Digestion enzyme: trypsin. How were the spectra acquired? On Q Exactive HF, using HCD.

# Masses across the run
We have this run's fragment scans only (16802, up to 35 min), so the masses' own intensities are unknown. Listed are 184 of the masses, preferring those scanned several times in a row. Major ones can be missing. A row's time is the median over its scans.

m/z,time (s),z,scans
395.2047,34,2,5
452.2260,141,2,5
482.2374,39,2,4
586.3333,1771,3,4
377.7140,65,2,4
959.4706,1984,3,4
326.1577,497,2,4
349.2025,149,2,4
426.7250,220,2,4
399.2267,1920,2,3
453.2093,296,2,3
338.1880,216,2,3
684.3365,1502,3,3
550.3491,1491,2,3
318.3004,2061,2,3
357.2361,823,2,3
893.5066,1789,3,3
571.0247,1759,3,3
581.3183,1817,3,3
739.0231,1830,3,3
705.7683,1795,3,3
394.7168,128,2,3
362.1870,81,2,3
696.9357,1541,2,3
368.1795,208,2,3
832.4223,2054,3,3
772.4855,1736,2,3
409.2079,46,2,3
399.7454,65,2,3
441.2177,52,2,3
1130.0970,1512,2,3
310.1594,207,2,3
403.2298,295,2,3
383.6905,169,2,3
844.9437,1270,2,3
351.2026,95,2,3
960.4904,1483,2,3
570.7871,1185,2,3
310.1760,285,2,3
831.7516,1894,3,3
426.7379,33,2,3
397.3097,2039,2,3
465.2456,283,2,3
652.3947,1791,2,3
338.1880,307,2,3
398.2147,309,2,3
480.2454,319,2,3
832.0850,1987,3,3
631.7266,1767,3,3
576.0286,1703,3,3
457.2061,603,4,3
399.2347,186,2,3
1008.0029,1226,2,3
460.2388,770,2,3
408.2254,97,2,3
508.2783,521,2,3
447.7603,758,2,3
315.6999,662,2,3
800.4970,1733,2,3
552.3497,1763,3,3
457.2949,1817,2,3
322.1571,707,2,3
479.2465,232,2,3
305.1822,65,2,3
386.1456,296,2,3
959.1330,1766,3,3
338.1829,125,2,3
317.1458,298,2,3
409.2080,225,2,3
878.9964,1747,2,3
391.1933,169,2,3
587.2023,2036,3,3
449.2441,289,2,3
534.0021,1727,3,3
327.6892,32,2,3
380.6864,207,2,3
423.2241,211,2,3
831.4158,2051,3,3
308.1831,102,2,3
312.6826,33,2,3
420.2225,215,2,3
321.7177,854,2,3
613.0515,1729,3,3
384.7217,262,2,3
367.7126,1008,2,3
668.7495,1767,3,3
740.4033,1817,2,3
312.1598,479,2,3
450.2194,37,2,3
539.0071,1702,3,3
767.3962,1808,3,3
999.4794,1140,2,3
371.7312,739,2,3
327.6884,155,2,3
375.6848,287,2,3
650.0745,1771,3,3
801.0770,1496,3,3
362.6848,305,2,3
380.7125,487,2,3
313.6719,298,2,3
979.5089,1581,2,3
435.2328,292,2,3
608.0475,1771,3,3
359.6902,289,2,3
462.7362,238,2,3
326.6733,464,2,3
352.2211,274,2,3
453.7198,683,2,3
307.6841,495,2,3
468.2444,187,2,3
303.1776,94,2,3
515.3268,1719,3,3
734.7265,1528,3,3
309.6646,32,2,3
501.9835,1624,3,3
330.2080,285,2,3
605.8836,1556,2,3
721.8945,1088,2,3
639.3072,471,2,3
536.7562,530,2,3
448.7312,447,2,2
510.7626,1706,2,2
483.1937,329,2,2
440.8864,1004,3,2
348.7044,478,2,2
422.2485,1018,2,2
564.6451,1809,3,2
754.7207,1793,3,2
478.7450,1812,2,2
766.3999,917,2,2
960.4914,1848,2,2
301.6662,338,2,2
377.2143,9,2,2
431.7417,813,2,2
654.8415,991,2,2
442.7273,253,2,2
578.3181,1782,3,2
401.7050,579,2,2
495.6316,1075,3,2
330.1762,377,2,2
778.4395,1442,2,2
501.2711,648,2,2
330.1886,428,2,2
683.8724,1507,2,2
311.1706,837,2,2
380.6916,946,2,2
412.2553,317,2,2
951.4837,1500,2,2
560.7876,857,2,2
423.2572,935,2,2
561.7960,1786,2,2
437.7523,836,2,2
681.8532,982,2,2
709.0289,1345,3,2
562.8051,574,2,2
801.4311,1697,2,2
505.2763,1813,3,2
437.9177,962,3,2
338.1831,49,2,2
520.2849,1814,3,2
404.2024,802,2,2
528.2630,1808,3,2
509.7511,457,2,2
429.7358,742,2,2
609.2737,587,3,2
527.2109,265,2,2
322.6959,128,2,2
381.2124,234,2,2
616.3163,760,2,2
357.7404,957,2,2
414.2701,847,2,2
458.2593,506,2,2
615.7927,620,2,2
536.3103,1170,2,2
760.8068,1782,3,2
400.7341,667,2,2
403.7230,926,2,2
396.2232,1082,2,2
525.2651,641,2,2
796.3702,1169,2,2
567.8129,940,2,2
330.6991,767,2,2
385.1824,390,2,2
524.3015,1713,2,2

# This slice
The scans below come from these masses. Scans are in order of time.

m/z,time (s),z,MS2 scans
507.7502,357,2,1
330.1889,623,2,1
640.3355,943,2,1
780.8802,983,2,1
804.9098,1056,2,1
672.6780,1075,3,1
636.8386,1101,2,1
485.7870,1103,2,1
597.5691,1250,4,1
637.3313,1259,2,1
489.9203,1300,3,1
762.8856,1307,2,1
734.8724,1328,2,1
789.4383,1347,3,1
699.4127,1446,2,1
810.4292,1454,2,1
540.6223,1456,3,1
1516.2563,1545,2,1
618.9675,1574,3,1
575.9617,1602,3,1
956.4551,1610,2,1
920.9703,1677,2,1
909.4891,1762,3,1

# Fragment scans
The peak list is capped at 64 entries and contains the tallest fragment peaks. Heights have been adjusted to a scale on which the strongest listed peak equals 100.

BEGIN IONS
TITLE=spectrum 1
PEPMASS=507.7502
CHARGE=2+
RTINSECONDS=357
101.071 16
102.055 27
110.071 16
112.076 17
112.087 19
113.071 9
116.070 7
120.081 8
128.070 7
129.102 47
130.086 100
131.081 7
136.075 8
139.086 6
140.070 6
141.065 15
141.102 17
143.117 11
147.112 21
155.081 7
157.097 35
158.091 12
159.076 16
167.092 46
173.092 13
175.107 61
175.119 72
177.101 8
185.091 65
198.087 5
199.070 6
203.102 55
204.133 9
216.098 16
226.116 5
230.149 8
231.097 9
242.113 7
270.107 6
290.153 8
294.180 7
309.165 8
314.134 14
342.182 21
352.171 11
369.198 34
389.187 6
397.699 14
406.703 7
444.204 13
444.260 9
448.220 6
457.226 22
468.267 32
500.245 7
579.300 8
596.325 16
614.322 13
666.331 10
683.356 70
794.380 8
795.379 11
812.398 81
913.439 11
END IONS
Rank 1: TTESQVH(cam)R
Estimated confidence: 0.90
Could also be: nothing close
Peak annotations:
imm Q 101.071
imm E 102.055
imm H 110.071
imm R-NH3 112.087
y1-NH3 158.091
a2 175.107
y1 175.119
b2-H2O 185.091
internal SQ-H2O 198.087
b2 203.102
internal SQ 216.098
internal TE 231.097
y4-NH3 2+ 290.153
b3-H2O 314.134
y5 2+ 342.182
y2-NH3 352.171
y2 369.198
y6-H2O 2+ 397.699
y6 2+ 406.703
internal ESQV 444.204
y7-H2O 2+ 448.220
y7 2+ 457.226
y3 468.267
y4-NH3 579.300
y4 596.325
y5-NH3 666.331
y5 683.356
y6-H2O 794.380
y6-NH3 795.379
y6 812.398
y7 913.439

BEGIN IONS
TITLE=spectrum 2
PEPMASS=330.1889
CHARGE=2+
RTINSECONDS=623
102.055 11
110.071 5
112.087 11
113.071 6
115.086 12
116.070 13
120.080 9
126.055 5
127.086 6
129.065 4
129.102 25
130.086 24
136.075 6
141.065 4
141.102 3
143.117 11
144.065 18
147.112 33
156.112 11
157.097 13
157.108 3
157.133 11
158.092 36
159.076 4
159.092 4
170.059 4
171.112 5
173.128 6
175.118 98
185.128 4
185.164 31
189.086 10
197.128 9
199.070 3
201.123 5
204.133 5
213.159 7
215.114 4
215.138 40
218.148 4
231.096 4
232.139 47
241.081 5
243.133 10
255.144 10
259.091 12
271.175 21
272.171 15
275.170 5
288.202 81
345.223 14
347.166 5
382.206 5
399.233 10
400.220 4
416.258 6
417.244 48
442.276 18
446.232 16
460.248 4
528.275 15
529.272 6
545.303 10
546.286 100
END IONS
Rank 1: IEAAGAK
Estimated confidence: 0.80
Could also be: anything else (0.20)
Peak annotations:
imm E 102.055
y1-H2O 129.102
y1-NH3 130.086
y1 147.112
y2-NH3 201.123
a2 215.138
y2 218.148
b2 243.133
y3 275.170
y5-NH3 400.220
y5 417.244
y6-H2O 528.275
y6 546.286

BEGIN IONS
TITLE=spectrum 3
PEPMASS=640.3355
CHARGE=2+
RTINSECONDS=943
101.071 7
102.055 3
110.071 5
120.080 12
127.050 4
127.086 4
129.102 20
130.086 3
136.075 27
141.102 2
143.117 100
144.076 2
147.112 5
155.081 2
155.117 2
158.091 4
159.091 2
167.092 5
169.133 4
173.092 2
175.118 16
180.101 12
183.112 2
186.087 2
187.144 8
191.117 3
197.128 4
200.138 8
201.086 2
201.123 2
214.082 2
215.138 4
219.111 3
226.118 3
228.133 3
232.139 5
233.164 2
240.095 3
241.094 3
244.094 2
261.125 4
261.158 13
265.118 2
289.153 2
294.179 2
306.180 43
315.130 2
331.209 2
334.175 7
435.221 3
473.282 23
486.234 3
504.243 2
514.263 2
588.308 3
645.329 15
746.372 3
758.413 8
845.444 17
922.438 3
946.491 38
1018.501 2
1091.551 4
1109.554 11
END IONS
Rank 1: (cam)-LYTSLGDAAVGR
Estimated confidence: 0.85
Could also be: anything else (0.15)
Peak annotations:
imm Y 136.075
a1 143.117
y1-NH3 158.091
y1 175.118
internal SL-H2O 183.112
internal SL 201.123
internal AVG 228.133
y2 232.139
internal GDA 244.094
internal YT 265.118
a2 306.180
internal GDAA 315.130
y3 331.209
b2 334.175
b3 435.221
y5 473.282
b4-H2O 504.243
y6 588.308
y7 645.329
y8 758.413
y9 845.444
y10 946.491
y11-H2O 1091.551
y11 1109.554

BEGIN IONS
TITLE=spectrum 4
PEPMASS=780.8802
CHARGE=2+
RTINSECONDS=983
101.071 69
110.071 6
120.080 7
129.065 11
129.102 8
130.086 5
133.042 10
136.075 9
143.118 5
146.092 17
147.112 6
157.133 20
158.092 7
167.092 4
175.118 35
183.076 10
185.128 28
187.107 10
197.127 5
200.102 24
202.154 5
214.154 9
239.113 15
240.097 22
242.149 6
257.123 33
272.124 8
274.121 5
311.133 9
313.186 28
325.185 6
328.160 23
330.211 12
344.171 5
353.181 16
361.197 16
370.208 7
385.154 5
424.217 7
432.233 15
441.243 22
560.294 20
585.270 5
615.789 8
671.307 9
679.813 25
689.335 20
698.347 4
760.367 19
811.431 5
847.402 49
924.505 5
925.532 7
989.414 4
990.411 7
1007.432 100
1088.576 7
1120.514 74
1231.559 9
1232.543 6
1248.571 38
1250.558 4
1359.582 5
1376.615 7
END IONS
Rank 1: IAQQLC(cam)SAEQAWR
Estimated confidence: 0.99
Could also be: nothing close
Peak annotations:
imm Q 101.071
imm C(cam) 133.042
a2 157.133
y1-NH3 158.092
y1 175.118
b2 185.128
internal AQ 200.102
internal QL-CO 214.154
internal QL 242.149
internal QQ 257.123
internal LC(cam) 274.121
b3 313.186
internal AQQ 328.160
y2-NH3 344.171
y2 361.197
internal QQL 370.208
b4-NH3 424.217
y3 432.233
b4 441.243
y4 560.294
y10-H2O 2+ 615.789
y11-H2O 2+ 679.813
y5 689.335
y6 760.367
y7 847.402
y8-H2O 989.414
y8-NH3 990.411
y8 1007.432
y9 1120.514
y10 1248.571

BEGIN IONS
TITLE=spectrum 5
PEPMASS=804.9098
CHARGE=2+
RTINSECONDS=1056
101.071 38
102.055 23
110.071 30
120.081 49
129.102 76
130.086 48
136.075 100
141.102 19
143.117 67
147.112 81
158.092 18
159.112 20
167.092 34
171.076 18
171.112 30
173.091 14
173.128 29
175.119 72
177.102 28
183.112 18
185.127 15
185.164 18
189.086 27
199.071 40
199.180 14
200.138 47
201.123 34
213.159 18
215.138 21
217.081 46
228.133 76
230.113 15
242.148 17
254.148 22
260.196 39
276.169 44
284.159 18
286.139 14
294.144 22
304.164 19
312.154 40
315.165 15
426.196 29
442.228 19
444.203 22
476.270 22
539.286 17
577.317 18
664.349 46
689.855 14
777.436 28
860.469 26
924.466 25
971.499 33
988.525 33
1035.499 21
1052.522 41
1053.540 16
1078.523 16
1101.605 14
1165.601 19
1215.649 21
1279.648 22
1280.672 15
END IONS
Rank 1: ESINIQM(ox)ISTSEIK
Estimated confidence: 0.99
Could also be: nothing close
Peak annotations:
imm Q 101.071
a1 102.055
y1-H2O 129.102
y1-NH3 130.086
y1 147.112
a2 189.086
b2-H2O 199.071
b2 217.081
y2 260.196
b3-H2O 312.154
internal SIN 315.165
b4-H2O 426.196
b4 444.203
y4 476.270
b5-H2O 539.286
y5 577.317
y6 664.349
y7 777.436
y8-CH4SO 860.469
y8 924.466
y9-CH4SO 988.525
y9-NH3 1035.499
y9 1052.522
y10-CH4SO 1101.605
y10 1165.601
y11-CH4SO 1215.649
y11 1279.648

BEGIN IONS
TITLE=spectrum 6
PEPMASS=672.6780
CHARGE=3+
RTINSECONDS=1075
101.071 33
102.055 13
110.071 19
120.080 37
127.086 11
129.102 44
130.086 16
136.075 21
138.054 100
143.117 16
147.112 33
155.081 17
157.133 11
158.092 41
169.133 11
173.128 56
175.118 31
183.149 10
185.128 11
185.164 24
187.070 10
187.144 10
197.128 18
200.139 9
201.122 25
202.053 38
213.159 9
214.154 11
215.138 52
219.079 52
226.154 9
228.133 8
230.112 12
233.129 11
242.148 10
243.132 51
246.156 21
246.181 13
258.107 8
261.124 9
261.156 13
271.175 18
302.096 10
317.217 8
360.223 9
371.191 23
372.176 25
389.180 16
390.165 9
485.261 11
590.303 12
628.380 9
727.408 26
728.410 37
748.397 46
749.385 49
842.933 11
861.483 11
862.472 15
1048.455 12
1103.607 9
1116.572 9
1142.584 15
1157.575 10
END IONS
Rank 1: AM(ox)ITAGAAGVHFEDQLAAVK
Estimated confidence: 0.90
Could also be: nothing close
Peak annotations:
imm Q 101.071
imm E 102.055
imm H 110.071
imm F 120.080
y1-H2O 129.102
y1-NH3 130.086
y1 147.112
b2-CH4SO 155.081
b2 219.079
y2 246.181
y3 317.217
y17 2+ 842.933

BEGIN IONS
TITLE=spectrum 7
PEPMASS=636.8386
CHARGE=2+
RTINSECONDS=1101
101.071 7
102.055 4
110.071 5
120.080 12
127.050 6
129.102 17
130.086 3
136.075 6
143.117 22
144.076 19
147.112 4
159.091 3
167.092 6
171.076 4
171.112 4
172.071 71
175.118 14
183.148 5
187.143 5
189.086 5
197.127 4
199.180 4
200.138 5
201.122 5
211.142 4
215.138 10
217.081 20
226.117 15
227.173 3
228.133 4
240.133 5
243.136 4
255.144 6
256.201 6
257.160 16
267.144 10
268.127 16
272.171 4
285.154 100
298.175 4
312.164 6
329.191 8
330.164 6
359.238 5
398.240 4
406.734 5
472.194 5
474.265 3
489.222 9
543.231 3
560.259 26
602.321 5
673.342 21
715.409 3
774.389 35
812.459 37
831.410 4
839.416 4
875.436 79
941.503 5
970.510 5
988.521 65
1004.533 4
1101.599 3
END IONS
Rank 1: NGLLTTIAC(cam)GPR
Estimated confidence: 0.99
Could also be: nothing close
Peak annotations:
internal GL-CO 143.117
a2 144.076
internal GL 171.112
b2 172.071
y1 175.118
internal LT-CO 187.143
internal LT-H2O 197.127
internal LL-CO 199.180
internal LT 215.138
internal LL 227.173
y2-NH3 255.144
a3 257.160
b3-H2O 267.144
b3-NH3 268.127
y2 272.171
b3 285.154
y3-NH3 312.164
y3 329.191
b4 398.240
y4-NH3 472.194
y4 489.222
y5-NH3 543.231
y5 560.259
y6 673.342
y7 774.389
y8 875.436
y9-H2O 970.510
y9 988.521
y10 1101.599

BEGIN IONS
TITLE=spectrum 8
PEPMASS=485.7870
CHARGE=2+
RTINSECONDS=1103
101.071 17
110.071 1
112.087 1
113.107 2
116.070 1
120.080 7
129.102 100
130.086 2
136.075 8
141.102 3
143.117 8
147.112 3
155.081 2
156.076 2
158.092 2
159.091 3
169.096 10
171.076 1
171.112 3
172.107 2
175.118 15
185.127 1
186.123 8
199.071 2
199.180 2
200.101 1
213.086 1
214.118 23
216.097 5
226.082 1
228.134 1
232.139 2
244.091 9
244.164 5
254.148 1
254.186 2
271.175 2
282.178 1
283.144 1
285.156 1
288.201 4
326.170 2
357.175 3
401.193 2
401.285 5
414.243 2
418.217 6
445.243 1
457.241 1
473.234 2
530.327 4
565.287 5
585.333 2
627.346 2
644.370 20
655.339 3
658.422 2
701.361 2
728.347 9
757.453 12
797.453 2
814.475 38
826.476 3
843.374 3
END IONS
Rank 1: (cam)-VGINELLR
Estimated confidence: 0.85
Could also be: anything else (0.15)
Peak annotations:
imm R-NH3 112.087
a1 129.102
internal GI-CO 143.117
y1-NH3 158.092
internal GI 171.112
y1 175.118
a2 186.123
b2 214.118
internal NE-CO 216.097
internal NE-H2O 226.082
internal IN 228.134
internal NE 244.091
y2-NH3 271.175
internal GIN 285.156
y2 288.201
internal INE 357.175
y3 401.285
y4 530.327
y5-NH3 627.346
y5 644.370
y6 757.453
y7-NH3 797.453
y7 814.475

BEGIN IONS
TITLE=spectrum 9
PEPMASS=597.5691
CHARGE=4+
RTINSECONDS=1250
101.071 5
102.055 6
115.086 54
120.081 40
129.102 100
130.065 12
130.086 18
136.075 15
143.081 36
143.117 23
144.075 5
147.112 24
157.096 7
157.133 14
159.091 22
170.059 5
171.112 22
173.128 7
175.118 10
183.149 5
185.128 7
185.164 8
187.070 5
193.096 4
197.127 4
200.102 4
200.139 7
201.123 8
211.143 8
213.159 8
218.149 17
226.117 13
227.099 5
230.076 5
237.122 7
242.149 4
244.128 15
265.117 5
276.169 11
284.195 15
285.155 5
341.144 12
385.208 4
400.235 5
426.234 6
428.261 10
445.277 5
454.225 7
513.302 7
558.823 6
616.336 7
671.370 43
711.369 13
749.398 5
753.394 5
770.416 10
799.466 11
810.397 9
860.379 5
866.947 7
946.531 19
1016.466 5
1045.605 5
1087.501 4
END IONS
Rank 1: AALGVDKIDSWDAVFKPENIAK
Estimated confidence: 0.99
Could also be: nothing close
Peak annotations:
imm E 102.055
a2 115.086
imm F 120.081
y1-H2O 129.102
y1-NH3 130.086
b2 143.081
internal LG-CO 143.117
y1 147.112
internal GV 157.096
internal AL-CO 157.133
imm W 159.091
internal LG 171.112
internal AL 185.128
internal DA 187.070
y2-H2O 200.139
y2-NH3 201.123
y2 218.149
internal ALG 242.149
internal DK 244.128
internal FK 276.169
internal PEN 341.144
internal LGVD 385.208
y7 2+ 400.235
y4 445.277
internal PENI 454.225
y10 2+ 558.823
y11 2+ 616.336
y6 671.370
y19 3+ 711.369
y7 799.466
y14 2+ 810.397
y15 2+ 866.947
y8 946.531
y9 1045.605

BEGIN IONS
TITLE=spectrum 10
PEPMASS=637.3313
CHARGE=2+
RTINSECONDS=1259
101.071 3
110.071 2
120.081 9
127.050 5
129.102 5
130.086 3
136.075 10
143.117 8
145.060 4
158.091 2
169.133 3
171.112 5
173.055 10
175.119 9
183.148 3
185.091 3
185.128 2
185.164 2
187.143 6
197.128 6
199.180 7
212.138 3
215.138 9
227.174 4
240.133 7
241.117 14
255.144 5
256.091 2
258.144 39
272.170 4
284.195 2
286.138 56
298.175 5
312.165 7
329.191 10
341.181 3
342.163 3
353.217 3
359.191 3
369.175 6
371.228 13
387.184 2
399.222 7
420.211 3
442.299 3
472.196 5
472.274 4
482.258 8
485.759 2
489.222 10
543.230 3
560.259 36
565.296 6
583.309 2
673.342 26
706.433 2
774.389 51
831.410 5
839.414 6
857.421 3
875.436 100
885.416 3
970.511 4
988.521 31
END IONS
Compared with scan 7, this peptide measures about 0.99 Da heavier. The peaks in common include that scan's y2, y3, y4, y5, y6, y7, y8 and y9. Moved by the same mass: scan 7's b2 to 173.055, b3 to 286.138, b4 to 399.222.
Rank 1: N(deam)GLLTTIAC(cam)GPR
Estimated confidence: 0.98
Could also be: nothing close
Peak annotations:
internal GL-CO 143.117
a2 145.060
y1-NH3 158.091
internal GL 171.112
b2 173.055
y1 175.119
internal IA 185.128
internal LT-CO 187.143
internal LT-H2O 197.128
internal LL-CO 199.180
internal LT 215.138
internal LL 227.174
y2-NH3 255.144
a3 258.144
y2 272.170
internal GLL 284.195
b3 286.138
y3-NH3 312.165
y3 329.191
a4 371.228
b4 399.222
y4-NH3 472.196
b5-H2O 482.258
y9-H2O 2+ 485.759
y4 489.222
y5-NH3 543.230
y5 560.259
b6-H2O 583.309
y6 673.342
y7 774.389
y8-H2O 857.421
y8 875.436
y9-H2O 970.511
y9 988.521

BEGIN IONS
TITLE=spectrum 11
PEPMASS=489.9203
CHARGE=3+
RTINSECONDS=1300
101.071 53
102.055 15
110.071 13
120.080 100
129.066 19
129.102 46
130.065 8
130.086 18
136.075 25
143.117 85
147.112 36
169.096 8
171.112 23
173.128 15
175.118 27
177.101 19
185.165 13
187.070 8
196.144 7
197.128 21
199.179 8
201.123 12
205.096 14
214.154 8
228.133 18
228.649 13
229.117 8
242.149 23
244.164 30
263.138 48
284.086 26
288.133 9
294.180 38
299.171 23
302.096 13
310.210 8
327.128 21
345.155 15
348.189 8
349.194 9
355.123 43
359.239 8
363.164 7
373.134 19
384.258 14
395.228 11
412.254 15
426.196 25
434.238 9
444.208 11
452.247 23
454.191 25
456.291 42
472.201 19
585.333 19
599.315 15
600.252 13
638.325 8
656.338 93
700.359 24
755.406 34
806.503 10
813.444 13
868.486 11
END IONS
Rank 1: EGDAVQLVGFGTFK
Estimated confidence: 0.99
Could also be: nothing close
Peak annotations:
imm Q 101.071
a1 102.055
imm F 120.080
y1-H2O 129.102
y1-NH3 130.086
internal AV-CO 143.117
y1 147.112
internal AV 171.112
internal GF-CO 177.101
b2 187.070
internal GF 205.096
internal QL-CO 214.154
internal VQ 228.133
internal QL 242.149
b3-H2O 284.086
y2 294.180
internal AVQ 299.171
b3 302.096
b4-H2O 355.123
internal GFGT 363.164
b4 373.134
y3 395.228
internal AVQL 412.254
y4-H2O 434.238
a5 444.208
y4 452.247
b5-H2O 454.191
b5 472.201
y5 599.315
b6 600.252
y6-H2O 638.325
y6 656.338
y7 755.406
y8 868.486

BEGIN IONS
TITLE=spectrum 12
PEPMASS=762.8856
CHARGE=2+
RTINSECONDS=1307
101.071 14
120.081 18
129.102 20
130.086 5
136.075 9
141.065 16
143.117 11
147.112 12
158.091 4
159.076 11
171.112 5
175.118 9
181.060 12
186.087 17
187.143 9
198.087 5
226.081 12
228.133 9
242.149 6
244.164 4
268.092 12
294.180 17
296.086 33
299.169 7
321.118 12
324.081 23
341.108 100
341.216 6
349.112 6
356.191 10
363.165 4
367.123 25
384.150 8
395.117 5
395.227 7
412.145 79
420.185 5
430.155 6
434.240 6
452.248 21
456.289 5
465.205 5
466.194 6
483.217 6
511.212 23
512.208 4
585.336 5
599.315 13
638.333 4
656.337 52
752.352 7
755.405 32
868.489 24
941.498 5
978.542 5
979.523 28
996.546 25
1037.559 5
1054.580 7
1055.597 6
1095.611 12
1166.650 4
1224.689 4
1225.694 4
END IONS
Rank 1: E(cam)GDAVQLVGFGTFK
Estimated confidence: 0.45
Could also be: (cam)-EGDAVQLVGFGTFK (0.05); anything else (0.50)
Peak annotations (best match):
imm Q 101.071
imm F 120.081
y1-H2O 129.102
y1-NH3 130.086
internal AV-CO 143.117
y1 147.112
a1 159.076
internal AV 171.112
b2-H2O 226.081
internal VQ 228.133
internal QL 242.149
y2 294.180
internal AVQ 299.169
b3-H2O 341.108
internal VQL 341.216
internal GFGT 363.165
y3 395.227
b4-H2O 412.145
b4 430.155
y4-H2O 434.240
y4 452.248
b5-H2O 511.212
y5 599.315
y6-H2O 638.333
y6 656.337
b7-H2O 752.352
y7 755.405
y8 868.489
y9-H2O 978.542
y9-NH3 979.523
y9 996.546
y10 1095.611
y11 1166.650

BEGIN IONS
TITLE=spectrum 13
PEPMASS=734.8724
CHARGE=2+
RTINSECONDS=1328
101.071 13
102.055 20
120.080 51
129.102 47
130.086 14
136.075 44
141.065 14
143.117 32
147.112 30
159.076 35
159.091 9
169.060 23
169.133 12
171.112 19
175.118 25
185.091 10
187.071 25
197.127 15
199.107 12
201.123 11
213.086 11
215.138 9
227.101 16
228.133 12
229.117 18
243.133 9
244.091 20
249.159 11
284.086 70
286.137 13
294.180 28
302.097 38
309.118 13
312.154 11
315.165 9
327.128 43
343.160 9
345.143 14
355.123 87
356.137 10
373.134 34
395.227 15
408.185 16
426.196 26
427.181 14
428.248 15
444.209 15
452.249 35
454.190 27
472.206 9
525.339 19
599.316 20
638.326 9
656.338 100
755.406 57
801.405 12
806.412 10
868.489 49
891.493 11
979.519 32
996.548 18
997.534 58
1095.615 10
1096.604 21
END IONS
Rank 1: EGDAVQLVGFGTFK picked at isotope +1
Estimated confidence: 0.60
Could also be: EGDAVQ(deam)LVGFGTFK (0.30)
Peak annotations (best match):
imm Q 101.071
a1 102.055
imm F 120.080
y1-H2O 129.102
y1-NH3 130.086
internal AV-CO 143.117
y1 147.112
a2 159.076
b2-H2O 169.060
internal AV 171.112
b2 187.071
internal VQ 228.133
internal GDA 244.091
b3-H2O 284.086
internal DAV 286.137
y2 294.180
b3 302.097
internal GDAV 343.160
b4-H2O 355.123
b4 373.134
y3 395.227
a5 444.209
y4 452.249
b5-H2O 454.190
b5 472.206
y5 599.316
y6-H2O 638.326
y6 656.338
y7 755.406
y8 868.489
y9-NH3 979.519
y9 996.548
y10 1095.615

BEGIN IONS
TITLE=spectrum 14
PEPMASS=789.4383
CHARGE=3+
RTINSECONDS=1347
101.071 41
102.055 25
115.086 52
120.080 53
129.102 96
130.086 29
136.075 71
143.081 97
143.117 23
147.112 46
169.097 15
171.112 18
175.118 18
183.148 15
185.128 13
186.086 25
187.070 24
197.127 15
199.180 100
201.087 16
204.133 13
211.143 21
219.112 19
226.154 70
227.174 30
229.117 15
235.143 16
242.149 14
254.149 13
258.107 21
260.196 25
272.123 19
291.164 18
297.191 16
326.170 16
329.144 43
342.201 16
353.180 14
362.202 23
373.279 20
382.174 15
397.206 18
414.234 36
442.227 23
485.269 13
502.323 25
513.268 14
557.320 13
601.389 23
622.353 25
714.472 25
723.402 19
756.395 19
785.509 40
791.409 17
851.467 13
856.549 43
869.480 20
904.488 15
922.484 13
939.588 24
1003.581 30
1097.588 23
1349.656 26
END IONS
Rank 1: AAEGIAPKPLDATQM(ox)AALVELLK
Estimated confidence: 0.99
Could also be: nothing close
Peak annotations:
imm Q 101.071
imm E 102.055
a2 115.086
y1-H2O 129.102
y1-NH3 130.086
b2 143.081
y1 147.112
internal GIA 242.149
internal AEG 258.107
y2 260.196
b3 272.123
internal APK 297.191
internal PLD 326.170
b4 329.144
internal LVE 342.201
y3 373.279
internal PLDA 397.206
a5 414.234
b5 442.227
a6 485.269
y4 502.323
b6 513.268
y10-H2O 2+ 557.320
y5 601.389
internal PKPLDA 622.353
y6 714.472
y7 785.509
y8 856.549
y9-CH4SO 939.588
y9 1003.581

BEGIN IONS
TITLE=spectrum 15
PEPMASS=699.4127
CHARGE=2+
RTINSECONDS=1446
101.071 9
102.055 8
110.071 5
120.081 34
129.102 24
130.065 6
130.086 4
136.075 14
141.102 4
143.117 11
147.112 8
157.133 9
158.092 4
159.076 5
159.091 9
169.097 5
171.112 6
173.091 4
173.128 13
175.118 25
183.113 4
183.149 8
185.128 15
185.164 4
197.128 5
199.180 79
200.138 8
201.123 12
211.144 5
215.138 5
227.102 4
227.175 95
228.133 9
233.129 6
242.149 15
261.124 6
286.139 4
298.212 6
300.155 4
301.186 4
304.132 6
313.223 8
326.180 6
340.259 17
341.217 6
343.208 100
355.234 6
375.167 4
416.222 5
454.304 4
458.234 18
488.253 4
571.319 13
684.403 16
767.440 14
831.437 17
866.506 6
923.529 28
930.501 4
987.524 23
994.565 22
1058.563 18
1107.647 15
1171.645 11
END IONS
Rank 1: LLLAGVM(ox)LLDPAR
Estimated confidence: 0.99
Could also be: nothing close
Peak annotations:
internal PA-CO 141.102
internal LA-CO 157.133
y1-NH3 158.092
internal PA 169.097
y1 175.118
internal LA 185.128
a2 199.180
b2 227.175
internal AGV 228.133
internal M(ox)L-CO 233.129
internal LAG 242.149
internal M(ox)L 261.124
internal LLA 298.212
internal GVM(ox) 304.132
y3-NH3 326.180
b3 340.259
internal LAGV 341.217
y3 343.208
internal LLAG 355.234
internal AGVM(ox) 375.167
y7 2+ 416.222
y4 458.234
y5 571.319
y6 684.403
y7-CH4SO 767.440
y7 831.437
y8-CH4SO 866.506
y9-CH4SO 923.529
y8 930.501
y9 987.524
y10-CH4SO 994.565
y10 1058.563
y11-CH4SO 1107.647
y11 1171.645

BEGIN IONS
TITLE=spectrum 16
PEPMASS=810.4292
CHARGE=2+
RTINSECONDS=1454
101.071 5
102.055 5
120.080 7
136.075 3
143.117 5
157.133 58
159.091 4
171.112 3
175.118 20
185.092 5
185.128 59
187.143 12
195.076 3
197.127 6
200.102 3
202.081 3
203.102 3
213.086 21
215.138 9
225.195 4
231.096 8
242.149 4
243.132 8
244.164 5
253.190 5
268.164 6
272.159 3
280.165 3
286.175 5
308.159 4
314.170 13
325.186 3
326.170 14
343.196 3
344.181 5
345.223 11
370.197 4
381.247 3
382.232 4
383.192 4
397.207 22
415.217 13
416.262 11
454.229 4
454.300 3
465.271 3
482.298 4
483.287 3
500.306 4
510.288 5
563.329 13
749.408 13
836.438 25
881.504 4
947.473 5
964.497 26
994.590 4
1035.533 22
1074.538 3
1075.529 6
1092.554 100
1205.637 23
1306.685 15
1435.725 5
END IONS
Rank 1: ALETLGAQSWFAGLR
Estimated confidence: 0.99
Could also be: nothing close
Peak annotations:
imm Q 101.071
imm E 102.055
imm F 120.080
internal LG-CO 143.117
a2 157.133
imm W 159.091
internal LG 171.112
y1 175.118
b2 185.128
internal TL-CO 187.143
internal TL-H2O 197.127
internal AQ 200.102
internal ET-CO 203.102
internal ET-H2O 213.086
internal TL 215.138
internal ET 231.096
internal LGA 242.149
internal LE 243.132
internal TLG 272.159
a3 286.175
b3 314.170
internal LET-H2O 326.170
internal TLGA 343.196
internal LET 344.181
y3 345.223
b4-H2O 397.207
b4 415.217
y4 416.262
b5-H2O 510.288
y5 563.329
y6 749.408
y7 836.438
y8-NH3 947.473
y8 964.497
y9 1035.533
y10-H2O 1074.538
y10-NH3 1075.529
y10 1092.554
y11 1205.637
y12 1306.685
y13 1435.725

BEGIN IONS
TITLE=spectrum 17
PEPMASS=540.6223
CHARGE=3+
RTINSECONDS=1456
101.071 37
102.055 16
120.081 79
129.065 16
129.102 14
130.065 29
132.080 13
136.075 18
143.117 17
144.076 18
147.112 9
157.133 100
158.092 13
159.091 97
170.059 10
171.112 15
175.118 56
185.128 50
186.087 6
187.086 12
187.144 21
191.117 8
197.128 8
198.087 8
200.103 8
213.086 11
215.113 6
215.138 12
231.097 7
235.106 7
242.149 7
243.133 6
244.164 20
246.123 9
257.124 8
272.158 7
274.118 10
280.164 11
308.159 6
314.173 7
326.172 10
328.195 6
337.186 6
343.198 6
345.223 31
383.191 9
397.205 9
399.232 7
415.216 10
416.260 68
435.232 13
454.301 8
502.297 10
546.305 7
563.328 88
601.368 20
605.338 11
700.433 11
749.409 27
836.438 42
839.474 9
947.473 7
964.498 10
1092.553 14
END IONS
Same neutral mass as scan 16, in a different charge state and at about the same time. Recurring here: that scan's y1, y3, y4, y5, y6, y7, y8 and y10.
Rank 1: ALETLGAQSWFAGLR
Estimated confidence: 0.99
Could also be: nothing close
Peak annotations:
imm Q 101.071
imm E 102.055
imm F 120.081
internal GA 129.065
internal LG-CO 143.117
a2 157.133
y1-NH3 158.092
imm W 159.091
internal LG 171.112
y1 175.118
b2 185.128
internal TL-CO 187.144
internal TL-H2O 197.128
internal AQ 200.103
internal ET-H2O 213.086
internal TL 215.138
internal ET 231.097
internal LGA 242.149
internal LE 243.133
internal SW-CO 246.123
internal GAQ 257.124
internal TLG 272.158
internal SW 274.118
b3 314.173
y3-NH3 328.195
internal TLGA 343.198
y3 345.223
b4-H2O 397.205
y4-NH3 399.232
b4 415.216
y4 416.260
y5-NH3 546.305
y5 563.328
y6 749.409
y7 836.438
y8-NH3 947.473
y8 964.498
y10 1092.553

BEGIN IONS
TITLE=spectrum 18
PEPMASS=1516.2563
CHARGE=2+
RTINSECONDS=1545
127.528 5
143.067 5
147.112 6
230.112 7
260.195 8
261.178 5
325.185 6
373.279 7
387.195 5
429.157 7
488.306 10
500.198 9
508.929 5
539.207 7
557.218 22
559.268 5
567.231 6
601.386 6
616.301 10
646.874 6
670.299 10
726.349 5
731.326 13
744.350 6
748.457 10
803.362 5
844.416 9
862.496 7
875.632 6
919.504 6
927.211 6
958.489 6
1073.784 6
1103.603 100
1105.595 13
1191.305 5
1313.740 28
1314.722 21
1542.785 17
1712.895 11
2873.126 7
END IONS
Rank 1: QTTDAGLGQSTC(cam)VGIGGDPIPGSNFIDILK
Estimated confidence: 0.90
Could also be: nothing close
Peak annotations:
y1 147.112
b2 230.112
y2 260.195
y3 373.279
b4-NH3 429.157
y4 488.306
b5-NH3 500.198
b6-NH3 557.218
y5 601.386
internal PGSNFI 616.301
b7-NH3 670.299
b8 744.350
y6 748.457
y7 862.496
y10 1103.603
y12 1313.740

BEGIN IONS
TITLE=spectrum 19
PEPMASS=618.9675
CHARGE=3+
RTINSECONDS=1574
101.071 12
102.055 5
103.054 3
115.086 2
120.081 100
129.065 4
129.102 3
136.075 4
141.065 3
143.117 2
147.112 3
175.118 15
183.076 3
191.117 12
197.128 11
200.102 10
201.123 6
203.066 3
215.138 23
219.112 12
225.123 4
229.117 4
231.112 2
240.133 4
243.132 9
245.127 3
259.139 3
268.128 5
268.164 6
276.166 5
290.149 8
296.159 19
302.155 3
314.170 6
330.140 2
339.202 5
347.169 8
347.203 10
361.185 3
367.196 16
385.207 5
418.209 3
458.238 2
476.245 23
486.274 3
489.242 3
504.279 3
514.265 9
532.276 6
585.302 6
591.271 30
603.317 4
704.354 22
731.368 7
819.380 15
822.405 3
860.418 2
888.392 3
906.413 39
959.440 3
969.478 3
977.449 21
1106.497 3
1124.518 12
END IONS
Rank 1: ELAAFAQFASDLDEATR
Estimated confidence: 0.99
Could also be: nothing close
Peak annotations:
imm Q 101.071
a1 102.055
imm F 120.081
y1 175.118
internal AF-CO 191.117
internal AQ 200.102
internal DL-CO 201.123
internal SD 203.066
a2 215.138
internal AF 219.112
b2-H2O 225.123
internal DL 229.117
b2 243.132
y2-NH3 259.139
y2 276.166
internal AAF 290.149
b3-H2O 296.159
b3 314.170
internal FAQ 347.169
y3 347.203
internal AAFA 361.185
b4-H2O 367.196
b4 385.207
internal AFAQ 418.209
y4-H2O 458.238
y4 476.245
a5 504.279
b5-H2O 514.265
b5 532.276
b6-H2O 585.302
y5 591.271
b6 603.317
y6 704.354
b7 731.368
y7 819.380
y8 906.413
y9-H2O 959.440
y9 977.449
y10-H2O 1106.497
y10 1124.518

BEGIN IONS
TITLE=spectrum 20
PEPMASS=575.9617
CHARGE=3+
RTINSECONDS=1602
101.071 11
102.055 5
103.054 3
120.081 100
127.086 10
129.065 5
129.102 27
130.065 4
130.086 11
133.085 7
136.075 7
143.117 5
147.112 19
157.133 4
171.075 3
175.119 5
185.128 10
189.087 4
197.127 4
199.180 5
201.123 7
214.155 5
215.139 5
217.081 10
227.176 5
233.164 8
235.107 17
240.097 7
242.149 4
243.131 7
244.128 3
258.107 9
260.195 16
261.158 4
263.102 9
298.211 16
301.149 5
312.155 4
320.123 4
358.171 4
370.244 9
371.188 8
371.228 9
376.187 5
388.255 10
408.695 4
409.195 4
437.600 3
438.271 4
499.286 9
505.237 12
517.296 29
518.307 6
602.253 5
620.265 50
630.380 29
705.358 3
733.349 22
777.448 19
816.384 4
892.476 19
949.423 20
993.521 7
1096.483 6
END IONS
Rank 1: KGDGFDLTDFLEQLK
Estimated confidence: 0.99
Could also be: nothing close
Peak annotations:
imm Q 101.071
imm E 102.055
imm F 120.081
y1-H2O 129.102
y1-NH3 130.086
y1 147.112
b4-NH3 2+ 171.075
internal TD-CO 189.087
internal LT-H2O 197.127
internal QL-CO 214.155
internal LT 215.139
internal TD 217.081
internal FL-CO 233.164
internal FD-CO 235.107
internal EQ-H2O 240.097
internal QL 242.149
internal LE 243.131
internal EQ 258.107
y2 260.195
internal FL 261.158
internal FD 263.102
b3 301.149
internal DGF 320.123
b4 358.171
y3-H2O 370.244
internal LEQ 371.188
y3-NH3 371.228
internal FDL 376.187
y3 388.255
b8-H2O 2+ 408.695
y4-H2O 499.286
b5 505.237
y4 517.296
b6-H2O 602.253
b6 620.265
y5 630.380
a7 705.358
b7 733.349
y6 777.448
b8-H2O 816.384
y7 892.476
b9 949.423
y8 993.521
b10 1096.483

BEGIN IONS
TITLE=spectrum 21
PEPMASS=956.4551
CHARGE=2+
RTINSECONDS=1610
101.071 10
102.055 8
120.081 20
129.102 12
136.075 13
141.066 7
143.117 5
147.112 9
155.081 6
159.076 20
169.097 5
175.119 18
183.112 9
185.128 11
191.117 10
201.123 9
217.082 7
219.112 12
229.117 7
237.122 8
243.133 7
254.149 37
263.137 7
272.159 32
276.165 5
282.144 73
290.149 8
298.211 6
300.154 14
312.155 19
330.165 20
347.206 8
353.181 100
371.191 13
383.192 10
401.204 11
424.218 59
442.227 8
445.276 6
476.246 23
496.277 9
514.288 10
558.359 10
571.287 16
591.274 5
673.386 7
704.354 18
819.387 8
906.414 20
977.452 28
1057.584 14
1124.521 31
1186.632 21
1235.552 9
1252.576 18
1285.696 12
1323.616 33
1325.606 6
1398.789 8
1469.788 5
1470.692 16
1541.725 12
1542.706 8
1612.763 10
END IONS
Rank 1: E(cam)LAAFAQFASDLDEATR
Estimated confidence: 0.45
Could also be: (cam)-ELAAFAQFASDLDEATR (0.10); anything else (0.45)
Peak annotations (best match):
imm Q 101.071
imm E 102.055
imm F 120.081
a1 159.076
y1 175.119
internal LA 185.128
internal AF-CO 191.117
internal DL-CO 201.123
internal AF 219.112
internal DL 229.117
a2 272.159
y2 276.165
b2-H2O 282.144
internal AAF 290.149
b2 300.154
y3 347.206
b3-H2O 353.181
b3 371.191
b4-H2O 424.218
b4 442.227
y4 476.246
b5-H2O 571.287
y5 591.274
y6 704.354
y7 819.387
y8 906.414
y9 977.452
y10 1124.521
y11-NH3 1235.552
y11 1252.576
y12 1323.616
y13 1470.692
y14 1541.725
y15 1612.763

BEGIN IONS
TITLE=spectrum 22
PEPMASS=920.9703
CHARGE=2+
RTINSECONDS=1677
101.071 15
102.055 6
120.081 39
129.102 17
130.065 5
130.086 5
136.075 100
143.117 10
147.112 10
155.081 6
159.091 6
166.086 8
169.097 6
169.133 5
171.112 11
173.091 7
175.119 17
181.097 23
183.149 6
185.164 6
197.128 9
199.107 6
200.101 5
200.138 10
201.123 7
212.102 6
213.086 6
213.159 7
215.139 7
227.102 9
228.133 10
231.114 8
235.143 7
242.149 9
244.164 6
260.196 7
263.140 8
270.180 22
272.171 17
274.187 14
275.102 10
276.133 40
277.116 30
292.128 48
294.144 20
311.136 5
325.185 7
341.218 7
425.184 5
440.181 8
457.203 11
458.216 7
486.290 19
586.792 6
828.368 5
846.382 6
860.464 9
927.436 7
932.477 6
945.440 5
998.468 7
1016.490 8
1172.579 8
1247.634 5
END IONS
Rank 1: ATGTATDDIVAVGLVYQF
Estimated confidence: 0.90
Could also be: nothing close
Peak annotations:
imm Q 101.071
imm F 120.081
imm Y 136.075
b2-H2O 155.081
y1 166.086
b2 173.091
b3-H2O 212.102
internal AVG 228.133
internal VAV 270.180
y2-H2O 276.133
y2-NH3 277.116
y2 294.144
internal AVGL 341.218
y3-NH3 440.181
y3 457.203
b9-H2O 828.368
b9 846.382
b10-H2O 927.436
b10 945.440
b11-H2O 998.468
b11 1016.490
b13 1172.579

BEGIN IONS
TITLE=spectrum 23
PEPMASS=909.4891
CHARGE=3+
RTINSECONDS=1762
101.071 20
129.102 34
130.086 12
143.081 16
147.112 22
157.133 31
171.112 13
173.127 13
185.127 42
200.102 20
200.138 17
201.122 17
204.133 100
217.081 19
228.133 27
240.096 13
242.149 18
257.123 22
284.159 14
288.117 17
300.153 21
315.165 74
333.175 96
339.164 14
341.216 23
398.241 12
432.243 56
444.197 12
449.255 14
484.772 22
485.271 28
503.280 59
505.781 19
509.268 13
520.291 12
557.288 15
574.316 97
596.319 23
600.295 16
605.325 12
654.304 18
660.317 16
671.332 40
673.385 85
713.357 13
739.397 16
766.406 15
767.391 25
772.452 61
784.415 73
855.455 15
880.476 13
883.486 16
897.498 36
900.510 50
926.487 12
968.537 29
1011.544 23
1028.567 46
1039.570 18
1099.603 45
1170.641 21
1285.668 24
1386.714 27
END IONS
Rank 1: LADSGLNIIAATSLTDAAQQVVAAVEGK
Estimated confidence: 0.99
Could also be: nothing close
Peak annotations:
imm Q 101.071
y1-H2O 129.102
y1-NH3 130.086
internal AA 143.081
y1 147.112
a2 157.133
internal GL 171.112
internal SL-CO 173.127
b2 185.127
internal AQ 200.102
internal LN-CO 200.138
internal SL 201.122
y2 204.133
internal TD 217.081
internal LN 228.133
internal VAA 242.149
internal QQ 257.123
internal TDA 288.117
b3 300.153
y3-H2O 315.165
y3 333.175
internal LNI 341.216
y4 432.243
y5-H2O 485.271
y5 503.280
y10-H2O 2+ 505.781
b6 557.288
y6 574.316
b7-NH3 654.304
b7 671.332
y7 673.385
b8-H2O 766.406
b8-NH3 767.391
y8 772.452
b8 784.415
b9-NH3 880.476
y9-NH3 883.486
b9 897.498
y9 900.510
b10 968.537
y10-NH3 1011.544
y10 1028.567
b11 1039.570
y11 1099.603
y12 1170.641
y13 1285.668
y14 1386.714

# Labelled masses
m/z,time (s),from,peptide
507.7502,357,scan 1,TTESQVH(cam)R
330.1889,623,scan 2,IEAAGAK (uncertain)
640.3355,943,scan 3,(cam)-LYTSLGDAAVGR
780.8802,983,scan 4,IAQQLC(cam)SAEQAWR
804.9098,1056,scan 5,ESINIQM(ox)ISTSEIK
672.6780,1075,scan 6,AM(ox)ITAGAAGVHFEDQLAAVK
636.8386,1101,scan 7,NGLLTTIAC(cam)GPR
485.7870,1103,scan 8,(cam)-VGINELLR
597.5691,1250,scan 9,AALGVDKIDSWDAVFKPENIAK
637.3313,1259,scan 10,N(deam)GLLTTIAC(cam)GPR
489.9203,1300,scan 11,EGDAVQLVGFGTFK
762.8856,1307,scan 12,E(cam)GDAVQLVGFGTFK (only a guess)
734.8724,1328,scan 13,EGDAVQLVGFGTFK picked at isotope +1 (uncertain)
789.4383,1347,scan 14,AAEGIAPKPLDATQM(ox)AALVELLK
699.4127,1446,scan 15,LLLAGVM(ox)LLDPAR
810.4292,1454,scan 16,ALETLGAQSWFAGLR
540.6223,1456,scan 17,ALETLGAQSWFAGLR
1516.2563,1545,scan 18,QTTDAGLGQSTC(cam)VGIGGDPIPGSNFIDILK
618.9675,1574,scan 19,ELAAFAQFASDLDEATR
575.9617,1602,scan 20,KGDGFDLTDFLEQLK
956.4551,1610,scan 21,E(cam)LAAFAQFASDLDEATR (only a guess)
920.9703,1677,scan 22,ATGTATDDIVAVGLVYQF
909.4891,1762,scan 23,LADSGLNIIAATSLTDAAQQVVAAVEGK